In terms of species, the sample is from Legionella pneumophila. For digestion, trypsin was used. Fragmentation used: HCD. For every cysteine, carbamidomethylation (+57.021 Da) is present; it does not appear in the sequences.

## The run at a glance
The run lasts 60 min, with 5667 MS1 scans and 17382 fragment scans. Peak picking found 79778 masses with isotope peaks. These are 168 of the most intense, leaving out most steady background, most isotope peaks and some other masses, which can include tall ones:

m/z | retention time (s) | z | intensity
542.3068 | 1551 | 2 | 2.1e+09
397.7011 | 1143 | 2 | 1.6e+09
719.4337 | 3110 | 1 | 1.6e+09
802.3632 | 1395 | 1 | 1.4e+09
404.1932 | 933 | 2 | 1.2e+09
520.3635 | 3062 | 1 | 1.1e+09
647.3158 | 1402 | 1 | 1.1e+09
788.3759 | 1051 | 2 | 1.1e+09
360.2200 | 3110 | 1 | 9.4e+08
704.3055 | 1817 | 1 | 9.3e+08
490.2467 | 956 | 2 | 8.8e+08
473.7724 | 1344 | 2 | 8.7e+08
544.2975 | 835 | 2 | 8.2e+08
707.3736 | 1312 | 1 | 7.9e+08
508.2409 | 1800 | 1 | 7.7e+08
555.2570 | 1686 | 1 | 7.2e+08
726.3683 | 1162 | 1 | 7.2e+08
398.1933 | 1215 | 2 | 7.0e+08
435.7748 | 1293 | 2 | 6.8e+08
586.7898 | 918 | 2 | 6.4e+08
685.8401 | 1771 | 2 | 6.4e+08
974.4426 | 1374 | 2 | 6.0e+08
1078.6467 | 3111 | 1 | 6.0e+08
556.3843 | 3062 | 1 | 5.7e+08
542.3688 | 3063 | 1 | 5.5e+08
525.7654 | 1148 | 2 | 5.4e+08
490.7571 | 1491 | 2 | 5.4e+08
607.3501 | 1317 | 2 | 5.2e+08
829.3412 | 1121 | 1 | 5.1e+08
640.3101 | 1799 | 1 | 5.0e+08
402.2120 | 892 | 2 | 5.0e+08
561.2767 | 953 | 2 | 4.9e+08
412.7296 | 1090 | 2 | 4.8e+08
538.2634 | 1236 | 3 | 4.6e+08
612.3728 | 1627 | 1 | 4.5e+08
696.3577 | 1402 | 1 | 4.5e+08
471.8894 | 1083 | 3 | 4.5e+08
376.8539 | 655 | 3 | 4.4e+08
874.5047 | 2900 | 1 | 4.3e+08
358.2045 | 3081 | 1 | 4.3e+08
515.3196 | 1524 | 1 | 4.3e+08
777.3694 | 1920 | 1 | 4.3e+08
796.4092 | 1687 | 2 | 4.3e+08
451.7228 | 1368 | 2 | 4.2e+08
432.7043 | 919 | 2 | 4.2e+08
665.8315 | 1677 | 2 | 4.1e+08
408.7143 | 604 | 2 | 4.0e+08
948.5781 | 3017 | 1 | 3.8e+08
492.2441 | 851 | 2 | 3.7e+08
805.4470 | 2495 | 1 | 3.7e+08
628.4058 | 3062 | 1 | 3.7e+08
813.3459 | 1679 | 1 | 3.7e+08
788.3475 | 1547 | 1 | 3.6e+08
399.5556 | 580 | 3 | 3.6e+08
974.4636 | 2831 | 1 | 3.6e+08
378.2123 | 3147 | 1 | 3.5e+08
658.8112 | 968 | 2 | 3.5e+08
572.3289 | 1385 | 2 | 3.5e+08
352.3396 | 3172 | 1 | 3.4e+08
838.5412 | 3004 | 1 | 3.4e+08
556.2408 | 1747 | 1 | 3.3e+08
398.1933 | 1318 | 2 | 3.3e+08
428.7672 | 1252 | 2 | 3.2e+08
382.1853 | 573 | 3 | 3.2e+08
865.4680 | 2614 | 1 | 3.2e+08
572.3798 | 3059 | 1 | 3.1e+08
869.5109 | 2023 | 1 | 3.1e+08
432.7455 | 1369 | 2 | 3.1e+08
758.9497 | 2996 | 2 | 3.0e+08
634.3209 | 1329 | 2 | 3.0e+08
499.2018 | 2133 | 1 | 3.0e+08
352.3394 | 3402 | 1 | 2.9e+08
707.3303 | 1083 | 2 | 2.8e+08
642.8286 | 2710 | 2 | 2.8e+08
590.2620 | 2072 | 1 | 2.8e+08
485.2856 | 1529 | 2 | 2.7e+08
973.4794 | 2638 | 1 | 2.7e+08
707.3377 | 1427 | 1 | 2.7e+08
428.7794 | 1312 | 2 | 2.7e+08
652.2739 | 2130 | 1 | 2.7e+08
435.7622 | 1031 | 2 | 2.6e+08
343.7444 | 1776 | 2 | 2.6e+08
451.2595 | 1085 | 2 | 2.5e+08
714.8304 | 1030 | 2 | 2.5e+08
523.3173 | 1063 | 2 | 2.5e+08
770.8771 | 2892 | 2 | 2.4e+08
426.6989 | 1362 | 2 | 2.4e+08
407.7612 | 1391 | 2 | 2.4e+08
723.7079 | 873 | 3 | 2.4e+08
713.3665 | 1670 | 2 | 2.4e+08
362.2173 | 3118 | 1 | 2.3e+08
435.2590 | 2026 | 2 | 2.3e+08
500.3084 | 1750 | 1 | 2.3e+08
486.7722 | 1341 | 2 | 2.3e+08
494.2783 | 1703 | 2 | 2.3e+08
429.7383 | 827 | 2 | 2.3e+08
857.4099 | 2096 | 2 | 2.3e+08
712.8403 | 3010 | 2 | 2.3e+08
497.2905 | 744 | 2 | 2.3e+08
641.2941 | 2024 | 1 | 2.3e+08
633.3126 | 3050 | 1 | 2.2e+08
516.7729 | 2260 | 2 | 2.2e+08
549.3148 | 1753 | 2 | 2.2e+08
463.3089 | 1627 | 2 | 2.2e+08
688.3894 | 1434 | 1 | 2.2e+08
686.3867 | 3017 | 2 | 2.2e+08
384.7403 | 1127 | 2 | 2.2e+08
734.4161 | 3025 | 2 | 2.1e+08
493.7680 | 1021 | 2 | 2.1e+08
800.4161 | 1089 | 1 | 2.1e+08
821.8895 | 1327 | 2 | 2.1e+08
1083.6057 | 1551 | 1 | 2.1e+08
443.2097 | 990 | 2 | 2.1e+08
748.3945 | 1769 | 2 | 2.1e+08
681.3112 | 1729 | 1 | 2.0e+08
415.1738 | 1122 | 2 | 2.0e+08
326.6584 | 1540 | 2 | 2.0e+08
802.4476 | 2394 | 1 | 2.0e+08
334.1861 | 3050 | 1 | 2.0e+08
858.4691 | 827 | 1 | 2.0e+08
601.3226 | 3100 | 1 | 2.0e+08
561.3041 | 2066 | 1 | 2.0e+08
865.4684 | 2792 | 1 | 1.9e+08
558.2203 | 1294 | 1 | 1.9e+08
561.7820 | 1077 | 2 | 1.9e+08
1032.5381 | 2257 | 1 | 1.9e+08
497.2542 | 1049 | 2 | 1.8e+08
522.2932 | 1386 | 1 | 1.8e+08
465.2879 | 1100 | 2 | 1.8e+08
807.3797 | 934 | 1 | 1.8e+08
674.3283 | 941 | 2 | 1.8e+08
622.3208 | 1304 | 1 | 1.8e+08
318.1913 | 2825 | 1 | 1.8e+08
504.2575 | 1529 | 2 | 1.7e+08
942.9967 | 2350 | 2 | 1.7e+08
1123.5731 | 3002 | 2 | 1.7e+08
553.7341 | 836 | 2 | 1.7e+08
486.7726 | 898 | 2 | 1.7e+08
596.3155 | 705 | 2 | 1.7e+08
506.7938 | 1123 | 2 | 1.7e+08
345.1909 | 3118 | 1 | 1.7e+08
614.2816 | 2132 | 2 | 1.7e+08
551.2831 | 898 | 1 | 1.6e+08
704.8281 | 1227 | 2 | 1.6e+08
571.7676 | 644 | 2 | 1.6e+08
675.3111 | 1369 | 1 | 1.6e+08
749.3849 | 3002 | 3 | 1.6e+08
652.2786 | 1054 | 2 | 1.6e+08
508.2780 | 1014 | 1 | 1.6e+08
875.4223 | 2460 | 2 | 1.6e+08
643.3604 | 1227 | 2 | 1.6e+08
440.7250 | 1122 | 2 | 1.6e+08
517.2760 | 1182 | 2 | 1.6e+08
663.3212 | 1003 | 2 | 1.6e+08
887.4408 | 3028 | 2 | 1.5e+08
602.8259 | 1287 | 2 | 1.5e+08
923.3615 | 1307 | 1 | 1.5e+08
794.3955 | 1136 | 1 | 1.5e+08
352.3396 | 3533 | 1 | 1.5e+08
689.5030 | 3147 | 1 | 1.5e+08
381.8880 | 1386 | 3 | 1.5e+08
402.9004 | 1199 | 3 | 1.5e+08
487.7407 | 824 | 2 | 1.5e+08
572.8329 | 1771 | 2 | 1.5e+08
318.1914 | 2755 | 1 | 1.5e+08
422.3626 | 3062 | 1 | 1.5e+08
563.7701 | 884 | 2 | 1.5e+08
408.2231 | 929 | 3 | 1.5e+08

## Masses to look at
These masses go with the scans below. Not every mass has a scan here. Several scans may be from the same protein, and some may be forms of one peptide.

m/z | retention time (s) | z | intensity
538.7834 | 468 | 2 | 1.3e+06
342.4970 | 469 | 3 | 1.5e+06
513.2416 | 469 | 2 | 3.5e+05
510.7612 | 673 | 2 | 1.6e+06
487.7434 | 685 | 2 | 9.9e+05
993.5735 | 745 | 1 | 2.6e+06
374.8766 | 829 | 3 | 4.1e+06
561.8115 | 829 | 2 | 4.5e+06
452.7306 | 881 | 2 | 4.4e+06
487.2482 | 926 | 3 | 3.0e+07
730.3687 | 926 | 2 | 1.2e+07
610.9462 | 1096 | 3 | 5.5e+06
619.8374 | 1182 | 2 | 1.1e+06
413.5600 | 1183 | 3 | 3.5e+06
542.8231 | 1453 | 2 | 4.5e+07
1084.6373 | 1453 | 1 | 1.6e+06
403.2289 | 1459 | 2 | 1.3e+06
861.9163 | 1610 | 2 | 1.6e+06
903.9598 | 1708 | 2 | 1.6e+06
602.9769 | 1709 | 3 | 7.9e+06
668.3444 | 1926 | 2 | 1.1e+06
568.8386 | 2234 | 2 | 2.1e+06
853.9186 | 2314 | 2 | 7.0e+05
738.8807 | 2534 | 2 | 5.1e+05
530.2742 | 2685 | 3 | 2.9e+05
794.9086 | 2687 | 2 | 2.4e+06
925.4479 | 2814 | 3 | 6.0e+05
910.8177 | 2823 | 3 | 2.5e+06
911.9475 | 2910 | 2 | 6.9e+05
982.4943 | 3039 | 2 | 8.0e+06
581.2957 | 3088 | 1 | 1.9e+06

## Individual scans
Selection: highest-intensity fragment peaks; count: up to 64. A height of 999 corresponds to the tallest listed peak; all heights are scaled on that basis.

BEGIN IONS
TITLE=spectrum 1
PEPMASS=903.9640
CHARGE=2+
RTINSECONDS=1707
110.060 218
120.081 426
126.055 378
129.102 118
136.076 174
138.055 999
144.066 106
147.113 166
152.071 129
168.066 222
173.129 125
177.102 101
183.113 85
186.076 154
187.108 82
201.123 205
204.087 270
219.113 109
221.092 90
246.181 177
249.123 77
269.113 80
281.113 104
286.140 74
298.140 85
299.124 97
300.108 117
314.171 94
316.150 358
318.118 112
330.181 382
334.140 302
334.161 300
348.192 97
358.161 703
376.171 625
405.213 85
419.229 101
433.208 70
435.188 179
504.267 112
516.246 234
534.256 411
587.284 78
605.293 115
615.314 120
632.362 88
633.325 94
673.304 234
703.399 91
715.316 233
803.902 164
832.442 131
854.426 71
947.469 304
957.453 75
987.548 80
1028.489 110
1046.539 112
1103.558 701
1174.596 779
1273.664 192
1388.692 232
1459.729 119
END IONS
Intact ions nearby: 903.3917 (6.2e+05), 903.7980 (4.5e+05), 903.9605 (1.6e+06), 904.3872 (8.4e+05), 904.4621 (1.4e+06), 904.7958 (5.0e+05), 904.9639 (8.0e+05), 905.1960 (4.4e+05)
Best match: VTFADVAGVDEAKEEVK (99%)
Explained peaks: imm F = 120.081, y1-H2O = 129.102, y1 = 147.113, a2 = 173.129, b2-H2O = 183.113, b2 = 201.123, int. FA = 219.113, y2 = 246.181, int. TF = 249.123, int. ADV = 286.140, b3-H2O = 330.181, int. FAD = 334.140, b3 = 348.192, int. EEV = 358.161, b4 = 419.229, int. FADV = 433.208, int. TFAD = 435.188, y4 = 504.267, b5-H2O = 516.246, b5 = 534.256, b6-H2O = 615.314, y5 = 632.362, b6 = 633.325, y6 = 703.399, y15²⁺ = 803.902, y7 = 832.442, y16²⁺ = 854.426, y8 = 947.469, y9 = 1046.539, y10 = 1103.558, y11 = 1174.596, y12 = 1273.664, y13 = 1388.692, y14 = 1459.729

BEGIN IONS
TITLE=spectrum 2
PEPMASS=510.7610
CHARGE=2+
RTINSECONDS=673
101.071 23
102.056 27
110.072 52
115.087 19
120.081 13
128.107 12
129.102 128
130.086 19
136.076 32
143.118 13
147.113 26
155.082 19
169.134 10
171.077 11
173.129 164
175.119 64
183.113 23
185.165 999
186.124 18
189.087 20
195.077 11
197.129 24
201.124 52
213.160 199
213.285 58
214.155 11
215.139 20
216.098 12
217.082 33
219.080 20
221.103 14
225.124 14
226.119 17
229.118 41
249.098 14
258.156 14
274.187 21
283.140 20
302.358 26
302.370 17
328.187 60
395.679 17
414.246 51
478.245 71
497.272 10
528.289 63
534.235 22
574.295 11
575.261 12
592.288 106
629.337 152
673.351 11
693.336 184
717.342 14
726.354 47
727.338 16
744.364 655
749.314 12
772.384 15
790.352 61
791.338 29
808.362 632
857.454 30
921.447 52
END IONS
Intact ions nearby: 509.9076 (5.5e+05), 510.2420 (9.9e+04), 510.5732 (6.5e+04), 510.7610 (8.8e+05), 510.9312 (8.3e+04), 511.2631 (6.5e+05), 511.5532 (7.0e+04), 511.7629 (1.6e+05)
Best match: VIDTNGM(+15.99)VR (99%)
Explained peaks: y1 = 175.119, a2 = 185.165, int. DT-CO = 189.087, int. ID-CO = 201.124, b2 = 213.160, int. TN = 216.098, int. DT = 217.082, int. ID = 229.118, y2 = 274.187, b3 = 328.187, y7-H2O²⁺ = 395.679, y4-CH4SO = 414.246, y4 = 478.245, y5-CH4SO = 528.289, y5-NH3 = 575.261, y5 = 592.288, y6-CH4SO = 629.337, y6 = 693.336, y7-CH4SO = 744.364, y7-H2O = 790.352, y7-NH3 = 791.338, y7 = 808.362, y8-CH4SO = 857.454, y8 = 921.447

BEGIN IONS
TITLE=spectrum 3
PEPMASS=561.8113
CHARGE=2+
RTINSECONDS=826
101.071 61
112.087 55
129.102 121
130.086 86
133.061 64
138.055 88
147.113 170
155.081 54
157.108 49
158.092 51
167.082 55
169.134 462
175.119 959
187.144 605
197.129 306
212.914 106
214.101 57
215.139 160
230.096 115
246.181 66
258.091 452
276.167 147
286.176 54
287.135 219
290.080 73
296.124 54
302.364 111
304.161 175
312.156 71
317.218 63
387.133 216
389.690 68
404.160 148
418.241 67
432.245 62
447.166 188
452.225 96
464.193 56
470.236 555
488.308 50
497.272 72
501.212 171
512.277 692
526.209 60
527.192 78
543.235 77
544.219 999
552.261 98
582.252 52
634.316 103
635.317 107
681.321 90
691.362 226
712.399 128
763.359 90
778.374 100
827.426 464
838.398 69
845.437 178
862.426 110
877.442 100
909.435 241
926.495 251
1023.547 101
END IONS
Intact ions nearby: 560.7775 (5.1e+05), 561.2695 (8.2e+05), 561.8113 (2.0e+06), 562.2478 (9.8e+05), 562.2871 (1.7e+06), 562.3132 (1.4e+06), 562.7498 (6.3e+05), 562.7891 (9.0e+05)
Best match: VPVDSHVE(+14.02)VK (85%)
Explained peaks: y1-H2O = 129.102, y1-NH3 = 130.086, y1 = 147.113, a2 = 169.134, b2 = 197.129, y2 = 246.181, int. PVD = 312.156, y4 = 488.308, y9²⁺ = 512.277, b6 = 635.317, y6 = 712.399, y7 = 827.426, b8 = 877.442, y8 = 926.495, y9 = 1023.547

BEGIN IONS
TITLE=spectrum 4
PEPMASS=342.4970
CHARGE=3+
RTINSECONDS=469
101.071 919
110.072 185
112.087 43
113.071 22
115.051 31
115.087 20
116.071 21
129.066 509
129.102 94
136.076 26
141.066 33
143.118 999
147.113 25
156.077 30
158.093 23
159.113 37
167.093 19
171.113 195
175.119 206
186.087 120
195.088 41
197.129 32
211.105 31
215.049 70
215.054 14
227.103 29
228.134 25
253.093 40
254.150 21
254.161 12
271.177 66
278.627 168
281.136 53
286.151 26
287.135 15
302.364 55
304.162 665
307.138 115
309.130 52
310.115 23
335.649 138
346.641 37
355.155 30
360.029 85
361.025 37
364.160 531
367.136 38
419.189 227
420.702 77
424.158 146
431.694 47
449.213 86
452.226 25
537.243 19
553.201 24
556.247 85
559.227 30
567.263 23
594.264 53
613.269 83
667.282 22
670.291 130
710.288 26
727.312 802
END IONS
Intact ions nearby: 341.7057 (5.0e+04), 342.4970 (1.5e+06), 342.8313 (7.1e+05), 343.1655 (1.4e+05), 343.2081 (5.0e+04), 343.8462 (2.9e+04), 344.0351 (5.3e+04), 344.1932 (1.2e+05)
Best match: GAGLGGGHDER (99%)
Explained peaks: a2 = 101.071, imm H = 110.072, imm R-NH3 = 112.087, int. GG = 115.051, b2 = 129.066, int. GL-CO = 143.118, a3 = 158.093, int. GH-CO = 167.093, int. GL = 171.113, y1 = 175.119, b3 = 186.087, int. GH = 195.088, int. GLG = 228.134, int. HD = 253.093, y4²⁺ = 278.627, y2-H2O = 286.151, y2-NH3 = 287.135, y2 = 304.162, y5²⁺ = 307.138, int. GGGH = 309.130, int. GHD = 310.115, y6²⁺ = 335.649, y7-H2O²⁺ = 355.155, y7²⁺ = 364.160, int. GGHD = 367.136, y3 = 419.189, y8²⁺ = 420.702, y9²⁺ = 449.213, b7-H2O = 452.226, y4 = 556.247, y5 = 613.269, y6 = 670.291, y7-NH3 = 710.288, y7 = 727.312

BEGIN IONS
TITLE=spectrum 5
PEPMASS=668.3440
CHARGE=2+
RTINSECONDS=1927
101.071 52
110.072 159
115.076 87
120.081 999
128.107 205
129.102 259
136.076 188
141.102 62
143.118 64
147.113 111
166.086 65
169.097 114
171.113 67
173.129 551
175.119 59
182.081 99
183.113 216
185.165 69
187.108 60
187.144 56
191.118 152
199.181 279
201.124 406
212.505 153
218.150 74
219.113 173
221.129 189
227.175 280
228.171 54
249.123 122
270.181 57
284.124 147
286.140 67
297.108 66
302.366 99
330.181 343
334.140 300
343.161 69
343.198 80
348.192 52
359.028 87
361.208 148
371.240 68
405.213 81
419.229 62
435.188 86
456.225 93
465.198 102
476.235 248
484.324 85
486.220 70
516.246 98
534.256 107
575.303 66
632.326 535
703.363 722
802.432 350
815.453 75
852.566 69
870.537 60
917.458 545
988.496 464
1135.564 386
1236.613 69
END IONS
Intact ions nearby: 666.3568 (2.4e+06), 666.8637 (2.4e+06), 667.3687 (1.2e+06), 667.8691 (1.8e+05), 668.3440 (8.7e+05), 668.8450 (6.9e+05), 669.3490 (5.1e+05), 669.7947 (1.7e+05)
Compared with scan 1, this peptide measures about 471.24 Da lighter. The peaks in common include that scan's b2, b3, b4, b5 and y1. Moved by the same mass: that scan's y7 to 361.208 (y3 here), y8 to 476.235 (y4 here), y9 to 575.303 (y5 here), y10 to 632.326 (y6 here), y11 to 703.363 (y7 here).
Best match: VTFADVAGVDE(+14.02)AK (90%)
Explained peaks: imm F = 120.081, y1-H2O = 129.102, int. VA-CO = 143.118, y1 = 147.113, int. VA = 171.113, a2 = 173.129, b2-H2O = 183.113, int. FA-CO = 191.118, b2 = 201.124, y2 = 218.150, int. FA = 219.113, int. TF-CO = 221.129, int. TF = 249.123, int. ADV = 286.140, b3-H2O = 330.181, int. FAD = 334.140, int. DVAG = 343.161, y3-H2O = 343.198, b3 = 348.192, y3 = 361.208, b4 = 419.229, int. TFAD = 435.188, y4 = 476.235, b5-H2O = 516.246, b5 = 534.256, y5 = 575.303, y6 = 632.326, y7 = 703.363, y8 = 802.432, y9 = 917.458, y10 = 988.496, y11 = 1135.564, y12 = 1236.613

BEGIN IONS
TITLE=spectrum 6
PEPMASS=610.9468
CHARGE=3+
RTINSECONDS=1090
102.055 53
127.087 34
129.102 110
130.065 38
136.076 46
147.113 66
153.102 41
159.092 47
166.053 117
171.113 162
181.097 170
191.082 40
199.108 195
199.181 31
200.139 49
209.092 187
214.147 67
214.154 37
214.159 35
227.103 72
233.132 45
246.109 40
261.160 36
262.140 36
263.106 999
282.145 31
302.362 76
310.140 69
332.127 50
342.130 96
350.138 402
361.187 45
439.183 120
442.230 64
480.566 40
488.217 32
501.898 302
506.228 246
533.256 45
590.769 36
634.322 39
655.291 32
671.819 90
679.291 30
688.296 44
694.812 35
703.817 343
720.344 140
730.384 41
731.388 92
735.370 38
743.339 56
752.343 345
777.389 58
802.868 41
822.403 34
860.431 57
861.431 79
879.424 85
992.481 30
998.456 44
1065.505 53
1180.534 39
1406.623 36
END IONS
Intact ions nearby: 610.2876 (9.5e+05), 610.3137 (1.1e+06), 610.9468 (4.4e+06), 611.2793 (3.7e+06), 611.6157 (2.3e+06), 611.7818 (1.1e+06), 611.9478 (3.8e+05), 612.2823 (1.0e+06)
Best match: EPTPPEDWGSTKPM(+15.99)DK (99%)
Explained peaks: a1 = 102.055, y1-H2O = 129.102, y1 = 147.113, imm W = 159.092, a2 = 199.108, b2-H2O = 209.092, b2 = 227.103, int. GST = 246.109, y2 = 262.140, b3-H2O = 310.140, int. PED = 342.130, int. PPED = 439.183, y4-CH4SO = 442.230, y4-H2O = 488.217, y13³⁺ = 501.898, y4 = 506.228, y9²⁺ = 533.256, y10²⁺ = 590.769, y5 = 634.322, y11²⁺ = 655.291, y12-CH4SO²⁺ = 671.819, y12-H2O²⁺ = 694.812, y12²⁺ = 703.817, y13-CH4SO²⁺ = 720.344, y6 = 735.370, y13-H2O²⁺ = 743.339, y13²⁺ = 752.343, y14²⁺ = 802.868, y7 = 822.403, y8 = 879.424, y9 = 1065.505, y10 = 1180.534, y12 = 1406.623

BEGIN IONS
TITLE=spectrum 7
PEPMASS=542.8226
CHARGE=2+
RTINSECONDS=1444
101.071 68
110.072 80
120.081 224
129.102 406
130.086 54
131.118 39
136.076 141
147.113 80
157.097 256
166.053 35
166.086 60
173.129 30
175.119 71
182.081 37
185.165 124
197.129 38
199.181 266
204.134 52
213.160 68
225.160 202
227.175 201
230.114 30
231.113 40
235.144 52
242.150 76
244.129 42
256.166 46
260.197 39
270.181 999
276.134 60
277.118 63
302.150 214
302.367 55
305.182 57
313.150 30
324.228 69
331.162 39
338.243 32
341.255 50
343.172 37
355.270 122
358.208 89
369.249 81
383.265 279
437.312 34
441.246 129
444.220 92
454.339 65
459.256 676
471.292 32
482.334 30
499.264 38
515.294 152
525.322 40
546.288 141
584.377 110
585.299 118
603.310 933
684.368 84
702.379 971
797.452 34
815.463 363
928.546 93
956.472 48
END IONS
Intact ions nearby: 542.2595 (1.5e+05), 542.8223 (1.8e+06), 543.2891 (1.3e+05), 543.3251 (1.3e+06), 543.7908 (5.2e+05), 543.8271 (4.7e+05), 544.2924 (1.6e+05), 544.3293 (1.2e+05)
Best match: GVLLVGSPGTGK (99%)
Explained peaks: a2 = 129.102, y1-NH3 = 130.086, y1 = 147.113, b2 = 157.097, int. VL-CO = 185.165, int. LL-CO = 199.181, y2 = 204.134, int. VL = 213.160, int. LL = 227.175, int. VGS = 244.129, b3 = 270.181, y3 = 305.182, int. PGTG = 313.150, a4 = 355.270, b4 = 383.265, y5-H2O = 441.246, a5 = 454.339, y5 = 459.256, b5 = 482.334, y6 = 546.288, y7-H2O = 585.299, y7 = 603.310, y8-H2O = 684.368, y8 = 702.379, y9-H2O = 797.452, y9 = 815.463, y10 = 928.546

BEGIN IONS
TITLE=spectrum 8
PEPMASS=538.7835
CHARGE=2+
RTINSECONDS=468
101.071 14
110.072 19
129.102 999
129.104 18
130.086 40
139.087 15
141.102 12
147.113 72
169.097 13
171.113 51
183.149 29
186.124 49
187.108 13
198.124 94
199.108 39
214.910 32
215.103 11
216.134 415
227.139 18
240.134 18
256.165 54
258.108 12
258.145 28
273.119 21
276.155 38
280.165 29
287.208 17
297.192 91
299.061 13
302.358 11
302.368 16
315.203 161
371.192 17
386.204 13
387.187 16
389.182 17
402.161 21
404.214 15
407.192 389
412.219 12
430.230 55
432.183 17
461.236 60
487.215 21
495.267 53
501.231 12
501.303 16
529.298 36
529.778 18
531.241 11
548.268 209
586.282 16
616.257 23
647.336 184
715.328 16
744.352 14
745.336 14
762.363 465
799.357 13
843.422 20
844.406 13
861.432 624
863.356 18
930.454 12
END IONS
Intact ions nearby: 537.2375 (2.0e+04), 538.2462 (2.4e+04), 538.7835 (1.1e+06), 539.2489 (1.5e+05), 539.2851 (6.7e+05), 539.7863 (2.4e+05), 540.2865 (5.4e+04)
Best match: SKVDVSGQEK (99%)
Explained peaks: imm Q = 101.071, y1-H2O = 129.102, y1-NH3 = 130.086, y1 = 147.113, int. VS-H2O = 169.097, int. VS = 187.108, b2-H2O = 198.124, b2-NH3 = 199.108, int. VD = 215.103, b2 = 216.134, int. QE = 258.108, y2-H2O = 258.145, int. SGQ = 273.119, y2 = 276.155, a3 = 287.208, b3-H2O = 297.192, b3 = 315.203, y3-H2O = 386.204, y3-NH3 = 387.187, int. SGQE = 402.161, y3 = 404.214, b4-H2O = 412.219, b4 = 430.230, y4 = 461.236, y9²⁺ = 495.267, a5 = 501.303, b5 = 529.298, precursor-H2O²⁺ = 529.778, y5-NH3 = 531.241, y5 = 548.268, y6 = 647.336, y7-H2O = 744.352, y7-NH3 = 745.336, y7 = 762.363, y8-H2O = 843.422, y8-NH3 = 844.406, y8 = 861.432, b9 = 930.454

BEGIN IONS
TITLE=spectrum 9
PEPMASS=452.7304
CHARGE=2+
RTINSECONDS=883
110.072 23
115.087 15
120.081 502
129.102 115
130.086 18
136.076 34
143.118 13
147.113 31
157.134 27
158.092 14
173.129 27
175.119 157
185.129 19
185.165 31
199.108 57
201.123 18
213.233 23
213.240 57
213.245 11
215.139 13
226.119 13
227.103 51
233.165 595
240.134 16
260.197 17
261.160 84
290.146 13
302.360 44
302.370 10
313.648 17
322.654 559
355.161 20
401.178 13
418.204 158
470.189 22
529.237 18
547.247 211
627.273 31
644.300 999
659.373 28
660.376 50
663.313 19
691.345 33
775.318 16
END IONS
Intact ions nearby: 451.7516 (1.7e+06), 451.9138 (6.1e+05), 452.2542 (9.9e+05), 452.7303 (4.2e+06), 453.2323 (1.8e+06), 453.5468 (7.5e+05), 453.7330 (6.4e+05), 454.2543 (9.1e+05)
Best match: FLPEQDR (99%)
Explained peaks: imm F = 120.081, y1-NH3 = 158.092, y1 = 175.119, int. PE-CO = 199.108, int. PE = 227.103, a2 = 233.165, b2 = 261.160, y2 = 290.146, y5-H2O²⁺ = 313.648, y5²⁺ = 322.654, int. PEQ = 355.161, y3-NH3 = 401.178, y3 = 418.204, int. PEQD = 470.189, y4-H2O = 529.237, y4 = 547.247, y5-NH3 = 627.273, y5 = 644.300

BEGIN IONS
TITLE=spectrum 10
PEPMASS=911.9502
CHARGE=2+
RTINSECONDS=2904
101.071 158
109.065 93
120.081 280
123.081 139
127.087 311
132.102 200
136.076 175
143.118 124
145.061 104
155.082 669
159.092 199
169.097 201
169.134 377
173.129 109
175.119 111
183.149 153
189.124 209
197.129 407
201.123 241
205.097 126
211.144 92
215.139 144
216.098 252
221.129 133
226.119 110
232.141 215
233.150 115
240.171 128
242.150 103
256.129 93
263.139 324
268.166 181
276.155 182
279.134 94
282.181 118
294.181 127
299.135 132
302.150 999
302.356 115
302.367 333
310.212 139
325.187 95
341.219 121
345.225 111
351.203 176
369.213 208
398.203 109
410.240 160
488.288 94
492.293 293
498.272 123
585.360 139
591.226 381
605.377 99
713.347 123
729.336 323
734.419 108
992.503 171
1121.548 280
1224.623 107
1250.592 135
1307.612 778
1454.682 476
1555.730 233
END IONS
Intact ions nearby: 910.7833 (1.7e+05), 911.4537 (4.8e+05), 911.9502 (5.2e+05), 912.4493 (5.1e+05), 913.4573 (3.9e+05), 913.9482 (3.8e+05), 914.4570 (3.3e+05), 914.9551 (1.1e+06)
Best match: GPLTFGEEEEEIFLGR (99%)
Explained peaks: imm F = 120.081, a2 = 127.087, b2 = 155.082, y1 = 175.119, y2 = 232.141, a3 = 240.171, b3 = 268.166, a4 = 341.219, y3 = 345.225, b4-H2O = 351.203, b4 = 369.213, y4 = 492.293, b5-H2O = 498.272, y5 = 605.377, y6 = 734.419, y8 = 992.503, y9 = 1121.548, y10 = 1250.592, y11 = 1307.612, y12 = 1454.682, y13 = 1555.730

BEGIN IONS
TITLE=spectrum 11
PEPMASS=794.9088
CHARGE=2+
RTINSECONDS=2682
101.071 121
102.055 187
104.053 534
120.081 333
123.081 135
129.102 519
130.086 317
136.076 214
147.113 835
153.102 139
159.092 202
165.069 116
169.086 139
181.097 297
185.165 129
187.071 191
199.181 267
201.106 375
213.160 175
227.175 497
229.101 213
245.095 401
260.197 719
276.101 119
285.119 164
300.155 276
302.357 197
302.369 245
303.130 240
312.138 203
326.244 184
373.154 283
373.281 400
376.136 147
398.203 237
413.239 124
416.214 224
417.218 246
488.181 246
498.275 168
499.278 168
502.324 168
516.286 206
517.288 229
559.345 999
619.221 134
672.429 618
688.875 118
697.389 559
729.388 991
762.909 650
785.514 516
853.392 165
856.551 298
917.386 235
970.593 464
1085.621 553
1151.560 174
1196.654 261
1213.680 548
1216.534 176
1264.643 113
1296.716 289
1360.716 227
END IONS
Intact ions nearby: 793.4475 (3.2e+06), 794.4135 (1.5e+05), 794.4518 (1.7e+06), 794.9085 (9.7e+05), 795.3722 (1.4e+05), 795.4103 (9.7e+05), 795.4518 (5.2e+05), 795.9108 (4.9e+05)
Best match: MPM(+15.99)QDNALLGELLK (98%)
Explained peaks: imm Q = 101.071, imm E = 102.055, imm M = 104.053, y1-H2O = 129.102, y1-NH3 = 130.086, y1 = 147.113, int. GE = 187.071, int. LL-CO = 199.181, a2 = 201.106, int. LL = 227.175, b2 = 229.101, int. PM(+15.99) = 245.095, y2 = 260.197, int. M(+15.99)Q = 276.101, int. LGE = 300.155, b3-CH4SO = 312.138, int. PM(+15.99)Q = 373.154, y3 = 373.281, b3 = 376.136, int. LLGE = 413.239, int. PM(+15.99)QD = 488.181, y4 = 502.324, y5 = 559.345, b5 = 619.221, y6 = 672.429, y13-CH4SO²⁺ = 697.389, y13²⁺ = 729.388, precursor-CH4SO²⁺ = 762.909, y7 = 785.514, b8-CH4SO = 853.392, y8 = 856.551, b8 = 917.386, y9 = 970.593, y10 = 1085.621, y11-NH3 = 1196.654, y11 = 1213.680, b11 = 1216.534, y12-CH4SO = 1296.716, y12 = 1360.716

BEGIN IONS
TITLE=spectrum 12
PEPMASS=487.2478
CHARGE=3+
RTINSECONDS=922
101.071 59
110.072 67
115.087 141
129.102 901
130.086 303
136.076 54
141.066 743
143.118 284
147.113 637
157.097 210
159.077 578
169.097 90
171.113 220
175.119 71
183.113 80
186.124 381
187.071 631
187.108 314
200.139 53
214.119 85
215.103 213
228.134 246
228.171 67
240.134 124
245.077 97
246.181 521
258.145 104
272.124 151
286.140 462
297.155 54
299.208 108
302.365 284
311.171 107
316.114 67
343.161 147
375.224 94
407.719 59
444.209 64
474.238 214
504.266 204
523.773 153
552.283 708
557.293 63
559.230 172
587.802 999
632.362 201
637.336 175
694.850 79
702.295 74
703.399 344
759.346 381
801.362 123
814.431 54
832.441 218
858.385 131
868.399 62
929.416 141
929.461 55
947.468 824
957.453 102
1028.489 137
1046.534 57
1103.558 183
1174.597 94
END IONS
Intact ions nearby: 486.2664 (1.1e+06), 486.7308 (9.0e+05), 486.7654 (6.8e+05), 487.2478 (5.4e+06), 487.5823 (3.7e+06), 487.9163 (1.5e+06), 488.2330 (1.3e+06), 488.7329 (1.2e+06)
Relative to scan 1, the neutral mass is about 347.19 Da lighter. The peaks in common include scan 1's y4, y5, y6, y7, y8, y9, y10 and y11. Shifted by that mass: that scan's b6 to 286.140 (b3 here).
Best match: ADVAGVDEAKEEVK (99%)
Explained peaks: y1-H2O = 129.102, y1-NH3 = 130.086, int. VA-CO = 143.118, y1 = 147.113, int. GV = 157.097, a2 = 159.077, int. VA = 171.113, b2 = 187.071, int. DV-CO = 187.108, int. AK = 200.139, int. DV = 215.103, int. VAG = 228.134, y2-H2O = 228.171, int. DE = 245.077, y2 = 246.181, a3 = 258.145, int. GVD = 272.124, b3 = 286.140, int. DEA = 316.114, int. DVAG = 343.161, y3 = 375.224, y7-H2O²⁺ = 407.719, int. DEAK = 444.209, y8²⁺ = 474.238, y4 = 504.266, y9²⁺ = 523.773, y10²⁺ = 552.283, y11²⁺ = 587.802, y5 = 632.362, y12²⁺ = 637.336, y13²⁺ = 694.850, y6 = 703.399, y7-H2O = 814.431, y7 = 832.441, y8-H2O = 929.461, y8 = 947.468, y9 = 1046.534, y10 = 1103.558, y11 = 1174.597

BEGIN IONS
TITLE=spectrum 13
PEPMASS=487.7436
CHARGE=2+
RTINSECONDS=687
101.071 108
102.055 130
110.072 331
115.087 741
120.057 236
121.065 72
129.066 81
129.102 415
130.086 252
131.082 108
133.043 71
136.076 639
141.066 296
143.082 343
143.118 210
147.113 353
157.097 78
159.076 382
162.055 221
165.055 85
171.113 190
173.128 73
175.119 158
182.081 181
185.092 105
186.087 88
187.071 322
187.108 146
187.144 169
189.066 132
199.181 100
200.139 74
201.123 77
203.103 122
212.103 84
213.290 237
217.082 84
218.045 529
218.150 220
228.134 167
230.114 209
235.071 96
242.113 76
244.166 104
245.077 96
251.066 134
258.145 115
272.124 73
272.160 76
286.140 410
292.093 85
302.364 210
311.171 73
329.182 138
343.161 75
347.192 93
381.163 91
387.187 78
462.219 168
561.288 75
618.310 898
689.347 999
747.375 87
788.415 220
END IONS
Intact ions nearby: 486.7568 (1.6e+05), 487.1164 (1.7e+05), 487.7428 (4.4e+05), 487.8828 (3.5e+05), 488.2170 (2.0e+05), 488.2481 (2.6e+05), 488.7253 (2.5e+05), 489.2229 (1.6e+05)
Against scan 12, the neutral mass is about 485.25 Da lighter. The peaks in common include scan 12's b2, b3 and y1. Moved by the same mass: that scan's y6 to 218.150 (y2 here), y7 to 347.192 (y3 here), y8 to 462.219 (y4 here), y9 to 561.288 (y5 here), y10 to 618.310 (y6 here).
Best match: ADVAGVDEAK (99%)
Explained peaks: imm E = 102.055, y1-H2O = 129.102, y1-NH3 = 130.086, y1 = 147.113, a2 = 159.076, b2 = 187.071, y2-H2O = 200.139, y2-NH3 = 201.123, y2 = 218.150, int. VAG = 228.134, a3 = 258.145, int. GVD = 272.124, b3 = 286.140, y3-H2O = 329.182, int. DVAG = 343.161, y3 = 347.192, y4 = 462.219, y5 = 561.288, y6 = 618.310, y7 = 689.347, y8 = 788.415

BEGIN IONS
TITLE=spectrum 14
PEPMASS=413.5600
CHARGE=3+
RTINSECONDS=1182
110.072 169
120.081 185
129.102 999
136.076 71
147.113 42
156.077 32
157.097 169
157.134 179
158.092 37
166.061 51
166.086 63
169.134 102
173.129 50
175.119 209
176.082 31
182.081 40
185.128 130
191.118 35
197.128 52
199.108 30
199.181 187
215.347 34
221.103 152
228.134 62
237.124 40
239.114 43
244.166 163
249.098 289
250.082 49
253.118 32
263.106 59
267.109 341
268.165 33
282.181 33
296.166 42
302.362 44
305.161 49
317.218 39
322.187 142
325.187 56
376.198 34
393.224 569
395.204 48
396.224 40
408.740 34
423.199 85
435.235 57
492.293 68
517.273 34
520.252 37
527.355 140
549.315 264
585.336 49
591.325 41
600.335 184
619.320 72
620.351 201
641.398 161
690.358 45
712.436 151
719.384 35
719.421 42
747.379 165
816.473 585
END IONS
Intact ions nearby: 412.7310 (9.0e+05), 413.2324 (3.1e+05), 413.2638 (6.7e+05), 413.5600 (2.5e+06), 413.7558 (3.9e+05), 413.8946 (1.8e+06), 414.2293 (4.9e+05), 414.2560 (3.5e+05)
Best match: GVEHPVAGVAFR (99%)
Explained peaks: imm H = 110.072, imm F = 120.081, a2 = 129.102, b2 = 157.097, y1-NH3 = 158.092, int. PV-CO = 169.134, y1 = 175.119, int. PV = 197.128, int. VAG = 228.134, int. EH-CO = 239.114, int. EH-H2O = 249.098, int. EH = 267.109, int. PVA = 268.165, y2-NH3 = 305.161, y2 = 322.187, int. PVAG = 325.187, y3-NH3 = 376.198, y3 = 393.224, a4 = 395.204, y8²⁺ = 408.740, b4 = 423.199, y4 = 492.293, b5 = 520.252, y5 = 549.315, y11²⁺ = 591.325, b6 = 619.320, y6 = 620.351, b7 = 690.358, a8 = 719.384, y7 = 719.421, b8 = 747.379, y8 = 816.473

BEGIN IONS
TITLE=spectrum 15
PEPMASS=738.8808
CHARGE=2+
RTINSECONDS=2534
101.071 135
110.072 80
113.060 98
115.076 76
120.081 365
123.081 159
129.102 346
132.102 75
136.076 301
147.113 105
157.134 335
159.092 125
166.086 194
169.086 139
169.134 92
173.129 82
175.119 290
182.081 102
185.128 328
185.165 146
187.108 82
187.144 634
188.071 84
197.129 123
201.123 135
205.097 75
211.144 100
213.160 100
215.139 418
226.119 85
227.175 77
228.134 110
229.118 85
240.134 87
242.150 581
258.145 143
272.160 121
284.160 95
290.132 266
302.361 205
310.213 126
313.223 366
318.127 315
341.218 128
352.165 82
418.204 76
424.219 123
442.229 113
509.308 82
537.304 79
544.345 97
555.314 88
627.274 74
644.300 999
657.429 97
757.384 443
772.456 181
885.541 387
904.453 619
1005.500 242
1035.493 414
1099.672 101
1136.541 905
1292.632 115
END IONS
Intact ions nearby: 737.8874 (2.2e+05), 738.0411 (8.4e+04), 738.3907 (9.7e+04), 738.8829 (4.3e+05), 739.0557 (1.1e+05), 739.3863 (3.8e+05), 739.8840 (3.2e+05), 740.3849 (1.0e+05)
Relative to scan 9, the neutral mass is about 572.30 Da heavier. The peaks in common include that scan's y1, y3 and y5.
Best match: ALGVTMFLPEQDR (99%)
Explained peaks: imm Q = 101.071, imm F = 120.081, a2 = 157.134, int. VT-CO = 173.129, y1 = 175.119, b2 = 185.128, int. VT = 201.123, int. LP = 211.144, int. GVT-H2O = 240.134, b3 = 242.150, int. GVT = 258.145, a4 = 313.223, b4 = 341.218, y3 = 418.204, y5-NH3 = 627.274, y5 = 644.300, y6 = 757.384, y7 = 904.453, y8 = 1035.493, y9 = 1136.541, y11 = 1292.632

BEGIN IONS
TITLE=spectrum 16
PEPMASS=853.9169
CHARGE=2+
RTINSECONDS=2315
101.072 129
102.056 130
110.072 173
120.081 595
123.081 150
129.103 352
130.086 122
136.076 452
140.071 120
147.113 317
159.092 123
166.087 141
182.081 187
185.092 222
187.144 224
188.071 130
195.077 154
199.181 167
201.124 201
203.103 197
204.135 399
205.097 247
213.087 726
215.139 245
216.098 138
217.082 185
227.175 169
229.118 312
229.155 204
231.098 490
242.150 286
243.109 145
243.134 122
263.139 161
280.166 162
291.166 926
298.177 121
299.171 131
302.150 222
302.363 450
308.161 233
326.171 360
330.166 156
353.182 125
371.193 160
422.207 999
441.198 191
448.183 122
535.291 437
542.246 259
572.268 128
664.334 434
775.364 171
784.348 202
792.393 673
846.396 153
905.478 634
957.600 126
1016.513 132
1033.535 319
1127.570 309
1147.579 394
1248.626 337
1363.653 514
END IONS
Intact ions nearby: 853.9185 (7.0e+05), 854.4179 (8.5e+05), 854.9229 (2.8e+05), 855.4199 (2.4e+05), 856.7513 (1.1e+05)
Best match: ETIDTNQIQEIMSGK (99%)
Explained peaks: imm Q = 101.072, a1 = 102.056, y1-H2O = 129.103, y1-NH3 = 130.086, y1 = 147.113, int. TI-CO = 187.144, int. ID-CO = 201.124, a2 = 203.103, y2 = 204.135, b2-H2O = 213.087, int. TI = 215.139, int. TN = 216.098, int. DT = 217.082, int. ID = 229.118, b2 = 231.098, int. QI = 242.150, int. NQ = 243.109, int. EI = 243.134, y3 = 291.166, b3-H2O = 326.171, int. TID = 330.166, int. IQE-H2O = 353.182, int. IQE = 371.193, y4 = 422.207, b4-H2O = 441.198, y5 = 535.291, b5-H2O = 542.246, y6 = 664.334, y7-NH3 = 775.364, b7-H2O = 784.348, y7 = 792.393, y8 = 905.478, y9-NH3 = 1016.513, y9 = 1033.535, y10 = 1147.579, y11 = 1248.626, y12 = 1363.653

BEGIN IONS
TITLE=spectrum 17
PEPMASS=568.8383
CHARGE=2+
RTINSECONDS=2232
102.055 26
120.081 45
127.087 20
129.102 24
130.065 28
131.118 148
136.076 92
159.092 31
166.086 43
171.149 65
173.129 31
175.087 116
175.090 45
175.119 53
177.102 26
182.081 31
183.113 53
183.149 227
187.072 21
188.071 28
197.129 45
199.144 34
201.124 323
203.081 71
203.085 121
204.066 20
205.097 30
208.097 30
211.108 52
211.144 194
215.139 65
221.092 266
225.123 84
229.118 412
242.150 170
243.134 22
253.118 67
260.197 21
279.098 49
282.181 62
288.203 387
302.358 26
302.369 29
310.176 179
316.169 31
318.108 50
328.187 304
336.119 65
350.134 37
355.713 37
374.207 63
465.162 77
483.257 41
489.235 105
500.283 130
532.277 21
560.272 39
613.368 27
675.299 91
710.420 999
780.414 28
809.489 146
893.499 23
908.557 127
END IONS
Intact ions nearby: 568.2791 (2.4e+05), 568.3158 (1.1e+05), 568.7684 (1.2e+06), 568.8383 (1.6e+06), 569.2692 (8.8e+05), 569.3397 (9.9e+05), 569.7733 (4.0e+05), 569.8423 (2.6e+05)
Best match: Q(+0.98)VVVPLPDIR (99%)
Explained peaks: a1 = 102.055, int. VV-CO = 171.149, y1 = 175.119, int. PL-CO = 183.149, int. VP = 197.129, int. VV = 199.144, a2 = 201.124, b2-H2O = 211.108, int. PL = 211.144, b2 = 229.118, y2 = 288.203, b3-H2O = 310.176, b3 = 328.187, y6²⁺ = 355.713, y4-NH3 = 483.257, y4 = 500.283, y5 = 613.368, y6 = 710.420, y7 = 809.489, y8 = 908.557

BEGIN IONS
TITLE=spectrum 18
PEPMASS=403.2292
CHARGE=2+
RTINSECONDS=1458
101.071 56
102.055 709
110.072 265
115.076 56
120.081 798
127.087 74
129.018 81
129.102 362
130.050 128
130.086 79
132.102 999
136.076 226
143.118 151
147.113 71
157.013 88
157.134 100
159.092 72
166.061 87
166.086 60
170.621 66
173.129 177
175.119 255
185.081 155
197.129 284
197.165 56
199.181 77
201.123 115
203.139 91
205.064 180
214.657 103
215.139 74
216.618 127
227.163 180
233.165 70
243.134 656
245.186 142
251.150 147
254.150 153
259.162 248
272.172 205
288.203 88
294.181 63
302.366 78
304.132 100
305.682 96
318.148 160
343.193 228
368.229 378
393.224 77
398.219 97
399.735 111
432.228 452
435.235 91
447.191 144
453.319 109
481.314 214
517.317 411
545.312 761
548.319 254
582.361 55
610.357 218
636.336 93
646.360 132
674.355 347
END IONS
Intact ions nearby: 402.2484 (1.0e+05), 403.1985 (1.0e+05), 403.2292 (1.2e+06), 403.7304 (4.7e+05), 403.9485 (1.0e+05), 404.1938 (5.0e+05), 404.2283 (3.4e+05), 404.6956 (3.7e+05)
Best match: KVGM(+15.99)IEL (85%)
Explained peaks: imm E = 102.055, y1 = 132.102, b4²⁺ = 216.618, y2-H2O = 243.134, int. VGM(+15.99) = 304.132, int. GM(+15.99)I = 318.148, b4-CH4SO = 368.229, b4 = 432.228, int. GM(+15.99)IE = 447.191, b5-CH4SO = 481.314, a5 = 517.317, b5 = 545.312, b6-CH4SO = 610.357, a6 = 646.360, b6 = 674.355

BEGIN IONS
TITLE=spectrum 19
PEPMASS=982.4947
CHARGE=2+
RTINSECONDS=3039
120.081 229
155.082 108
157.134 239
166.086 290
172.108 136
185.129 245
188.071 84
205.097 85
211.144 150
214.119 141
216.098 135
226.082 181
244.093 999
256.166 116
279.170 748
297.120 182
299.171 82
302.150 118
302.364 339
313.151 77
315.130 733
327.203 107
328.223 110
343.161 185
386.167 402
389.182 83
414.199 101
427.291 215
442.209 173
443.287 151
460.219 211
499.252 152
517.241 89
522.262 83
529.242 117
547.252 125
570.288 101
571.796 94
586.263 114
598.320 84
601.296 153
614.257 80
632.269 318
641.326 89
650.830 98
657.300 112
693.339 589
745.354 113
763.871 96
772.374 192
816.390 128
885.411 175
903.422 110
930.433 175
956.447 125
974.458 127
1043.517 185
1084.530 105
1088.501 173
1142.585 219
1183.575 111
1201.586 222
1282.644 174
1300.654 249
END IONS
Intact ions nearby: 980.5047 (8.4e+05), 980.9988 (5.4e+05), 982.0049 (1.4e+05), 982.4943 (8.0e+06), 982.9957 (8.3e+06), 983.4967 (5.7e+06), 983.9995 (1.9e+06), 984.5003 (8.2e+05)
Best match: GTPGFSGADLANLVNEAALF (99%)
Explained peaks: imm F = 120.081, y1 = 166.086, int. SGA = 216.098, int. GAD = 244.093, int. AAL = 256.166, y2 = 279.170, int. NEA-H2O = 297.120, int. LAN = 299.171, int. PGF = 302.150, b4 = 313.151, int. NEA = 315.130, int. NLV = 327.203, int. VNE = 343.161, int. NEAA = 386.167, int. PGFS = 389.182, int. DLAN = 414.199, b5-H2O = 442.209, b5 = 460.219, int. PGFSGA = 517.241, b6-H2O = 529.242, b6 = 547.252, b7-H2O = 586.263, b8-H2O = 657.300, b10-H2O = 885.411, b10 = 903.422, b11-H2O = 956.447, b11 = 974.458, b12 = 1088.501, b13-H2O = 1183.575, b13 = 1201.586, b14-H2O = 1282.644, b14 = 1300.654

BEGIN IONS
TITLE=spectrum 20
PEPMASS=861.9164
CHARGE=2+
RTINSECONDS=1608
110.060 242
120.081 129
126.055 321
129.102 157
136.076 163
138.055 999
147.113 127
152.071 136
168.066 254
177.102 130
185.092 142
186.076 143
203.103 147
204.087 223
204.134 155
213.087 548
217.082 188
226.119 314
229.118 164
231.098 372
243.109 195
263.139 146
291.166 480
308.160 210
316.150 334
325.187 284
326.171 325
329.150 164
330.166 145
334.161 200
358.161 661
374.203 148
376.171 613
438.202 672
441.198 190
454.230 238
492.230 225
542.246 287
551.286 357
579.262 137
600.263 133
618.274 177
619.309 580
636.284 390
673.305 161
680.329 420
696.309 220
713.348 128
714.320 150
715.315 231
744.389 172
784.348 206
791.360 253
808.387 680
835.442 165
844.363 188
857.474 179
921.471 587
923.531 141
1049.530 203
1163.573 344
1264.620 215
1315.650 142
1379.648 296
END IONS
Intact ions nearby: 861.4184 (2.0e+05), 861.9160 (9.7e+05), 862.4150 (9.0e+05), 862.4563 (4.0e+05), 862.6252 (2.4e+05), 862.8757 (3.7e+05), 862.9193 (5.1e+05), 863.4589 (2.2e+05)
Relative to scan 16, the neutral mass is about 16.00 Da heavier. Shared peaks include scan 16's b2, y1, y2 and y3. Shifted by that mass: that scan's y4 to 438.202, y5 to 551.286, y6 to 680.329, y7 to 808.387, y8 to 921.471.
Best match: ETIDTNQIQEIM(+15.99)SGK (99%)
Explained peaks: y1-H2O = 129.102, y1 = 147.113, a2 = 203.103, y2 = 204.134, b2-H2O = 213.087, b2 = 231.098, y3 = 291.166, b3-H2O = 326.171, int. TID = 330.166, y4-CH4SO = 374.203, y4 = 438.202, b4-H2O = 441.198, b5-H2O = 542.246, y5 = 551.286, y6 = 680.329, y7-CH4SO = 744.389, b7-H2O = 784.348, y7-NH3 = 791.360, y7 = 808.387, y8-CH4SO = 857.474, y8 = 921.471, y9 = 1049.530, y10 = 1163.573, y11 = 1264.620, y12-CH4SO = 1315.650, y12 = 1379.648

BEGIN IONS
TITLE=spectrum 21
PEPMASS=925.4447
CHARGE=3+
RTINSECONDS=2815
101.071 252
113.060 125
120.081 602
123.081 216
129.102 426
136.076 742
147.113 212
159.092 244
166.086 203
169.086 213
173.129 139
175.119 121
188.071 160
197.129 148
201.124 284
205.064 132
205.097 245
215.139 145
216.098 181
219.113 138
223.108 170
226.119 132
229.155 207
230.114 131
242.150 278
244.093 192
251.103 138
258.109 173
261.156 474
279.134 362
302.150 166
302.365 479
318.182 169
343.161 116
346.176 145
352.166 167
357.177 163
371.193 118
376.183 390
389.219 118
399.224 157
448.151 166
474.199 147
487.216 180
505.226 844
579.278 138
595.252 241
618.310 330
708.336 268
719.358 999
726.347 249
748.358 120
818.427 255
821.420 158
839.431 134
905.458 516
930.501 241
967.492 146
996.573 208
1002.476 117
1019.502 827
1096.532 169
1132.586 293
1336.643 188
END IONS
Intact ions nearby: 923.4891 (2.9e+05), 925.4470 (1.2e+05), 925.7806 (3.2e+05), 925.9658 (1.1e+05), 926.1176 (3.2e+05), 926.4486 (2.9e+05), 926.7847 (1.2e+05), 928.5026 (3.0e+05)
Best match: ISYSQFLQEVDQGM(+15.99)INSVTIEDNK (99%)
Explained peaks: imm Q = 101.071, imm F = 120.081, y1-H2O = 129.102, imm Y = 136.076, y1 = 147.113, a2 = 173.129, int. TI-H2O = 197.129, b2 = 201.124, int. GM(+15.99) = 205.064, int. TI = 215.139, int. SQ = 216.098, int. SY-CO = 223.108, int. QE-CO = 230.114, int. LQ = 242.150, int. DQ = 244.093, int. SY = 251.103, int. QE = 258.109, y2 = 261.156, int. VDQ = 343.161, b3-H2O = 346.176, int. QEV = 357.177, int. LQE = 371.193, y3 = 376.183, int. QFL = 389.219, int. DQGM(+15.99) = 448.151, y4-H2O = 487.216, y4 = 505.226, b5 = 579.278, y5 = 618.310, b6-H2O = 708.336, y6 = 719.358, b6 = 726.347, y7 = 818.427, b7-H2O = 821.420, b7 = 839.431, y8 = 905.458, b8 = 967.492, y9-NH3 = 1002.476, y9 = 1019.502, b9 = 1096.532, y10 = 1132.586, y12 = 1336.643

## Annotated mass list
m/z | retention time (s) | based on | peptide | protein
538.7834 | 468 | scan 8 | SKVDVSGQEK | ftsH
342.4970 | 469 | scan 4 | GAGLGGGHDER | ftsH
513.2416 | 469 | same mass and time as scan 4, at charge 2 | GAGLGGGHDER | ftsH
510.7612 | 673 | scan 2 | VIDTNGM(+15.99)VR | Thioredoxin peroxidase (A0A0C9MZ95)
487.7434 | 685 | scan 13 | ADVAGVDEAK | ftsH
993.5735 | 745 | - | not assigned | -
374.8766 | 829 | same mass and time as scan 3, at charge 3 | VPVDSHVE(+14.02)VK | ftsH
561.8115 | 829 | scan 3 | VPVDSHVE(+14.02)VK | ftsH
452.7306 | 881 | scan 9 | FLPEQDR | ftsH
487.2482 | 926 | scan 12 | ADVAGVDEAKEEVK | ftsH
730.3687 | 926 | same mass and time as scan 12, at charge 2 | ADVAGVDEAKEEVK | ftsH
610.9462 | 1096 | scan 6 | EPTPPEDWGSTKPM(+15.99)DK | ftsH
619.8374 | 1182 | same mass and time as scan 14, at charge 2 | GVEHPVAGVAFR | Thioredoxin peroxidase (A0A0C9MZ95)
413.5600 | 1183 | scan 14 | GVEHPVAGVAFR | Thioredoxin peroxidase (A0A0C9MZ95)
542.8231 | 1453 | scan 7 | GVLLVGSPGTGK | ftsH
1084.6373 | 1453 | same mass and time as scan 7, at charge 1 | GVLLVGSPGTGK | ftsH
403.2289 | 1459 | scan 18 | KVGM(+15.99)IEL | ftsH
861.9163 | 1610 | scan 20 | ETIDTNQIQEIM(+15.99)SGK | ftsH
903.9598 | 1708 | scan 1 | VTFADVAGVDEAKEEVK | ftsH
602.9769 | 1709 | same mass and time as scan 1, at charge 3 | VTFADVAGVDEAKEEVK | ftsH
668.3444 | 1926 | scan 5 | VTFADVAGVDE(+14.02)AK | ftsH
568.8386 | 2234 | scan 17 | Q(+0.98)VVVPLPDIR | ftsH
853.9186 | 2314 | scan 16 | ETIDTNQIQEIMSGK | ftsH
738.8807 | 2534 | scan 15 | ALGVTMFLPEQDR | ftsH
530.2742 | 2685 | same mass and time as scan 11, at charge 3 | MPM(+15.99)QDNALLGELLK | ftsH
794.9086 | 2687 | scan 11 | MPM(+15.99)QDNALLGELLK | ftsH
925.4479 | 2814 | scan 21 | ISYSQFLQEVDQGM(+15.99)INSVTIEDNK | ftsH
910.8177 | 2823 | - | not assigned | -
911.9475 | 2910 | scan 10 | GPLTFGEEEEEIFLGR | ftsH
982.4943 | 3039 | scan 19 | GTPGFSGADLANLVNEAALF | ftsH
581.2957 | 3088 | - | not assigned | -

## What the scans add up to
- Scans 1, 3, 4, 5, 6, 7, 8, 9, 10, 11, 12, 13, 15, 16, 17, 18, 19, 20 and 21: 18 peptides of ATP-dependent zinc metalloprotease FtsH (ftsH, A0AAN5T7W4). These scans cover residues 35-58, 74-97, 153-169, 191-202, 265-275, 320-329, 342-351, 356-375, 383-389, 446-458, 517-532 and 585-615 of its 639 residues.
- Scans 2 and 14: 2 peptides of Thioredoxin peroxidase (C3928_00165, A0A0C9MZ95). These scans cover residues 116-127 and 131-139 of its 201 residues.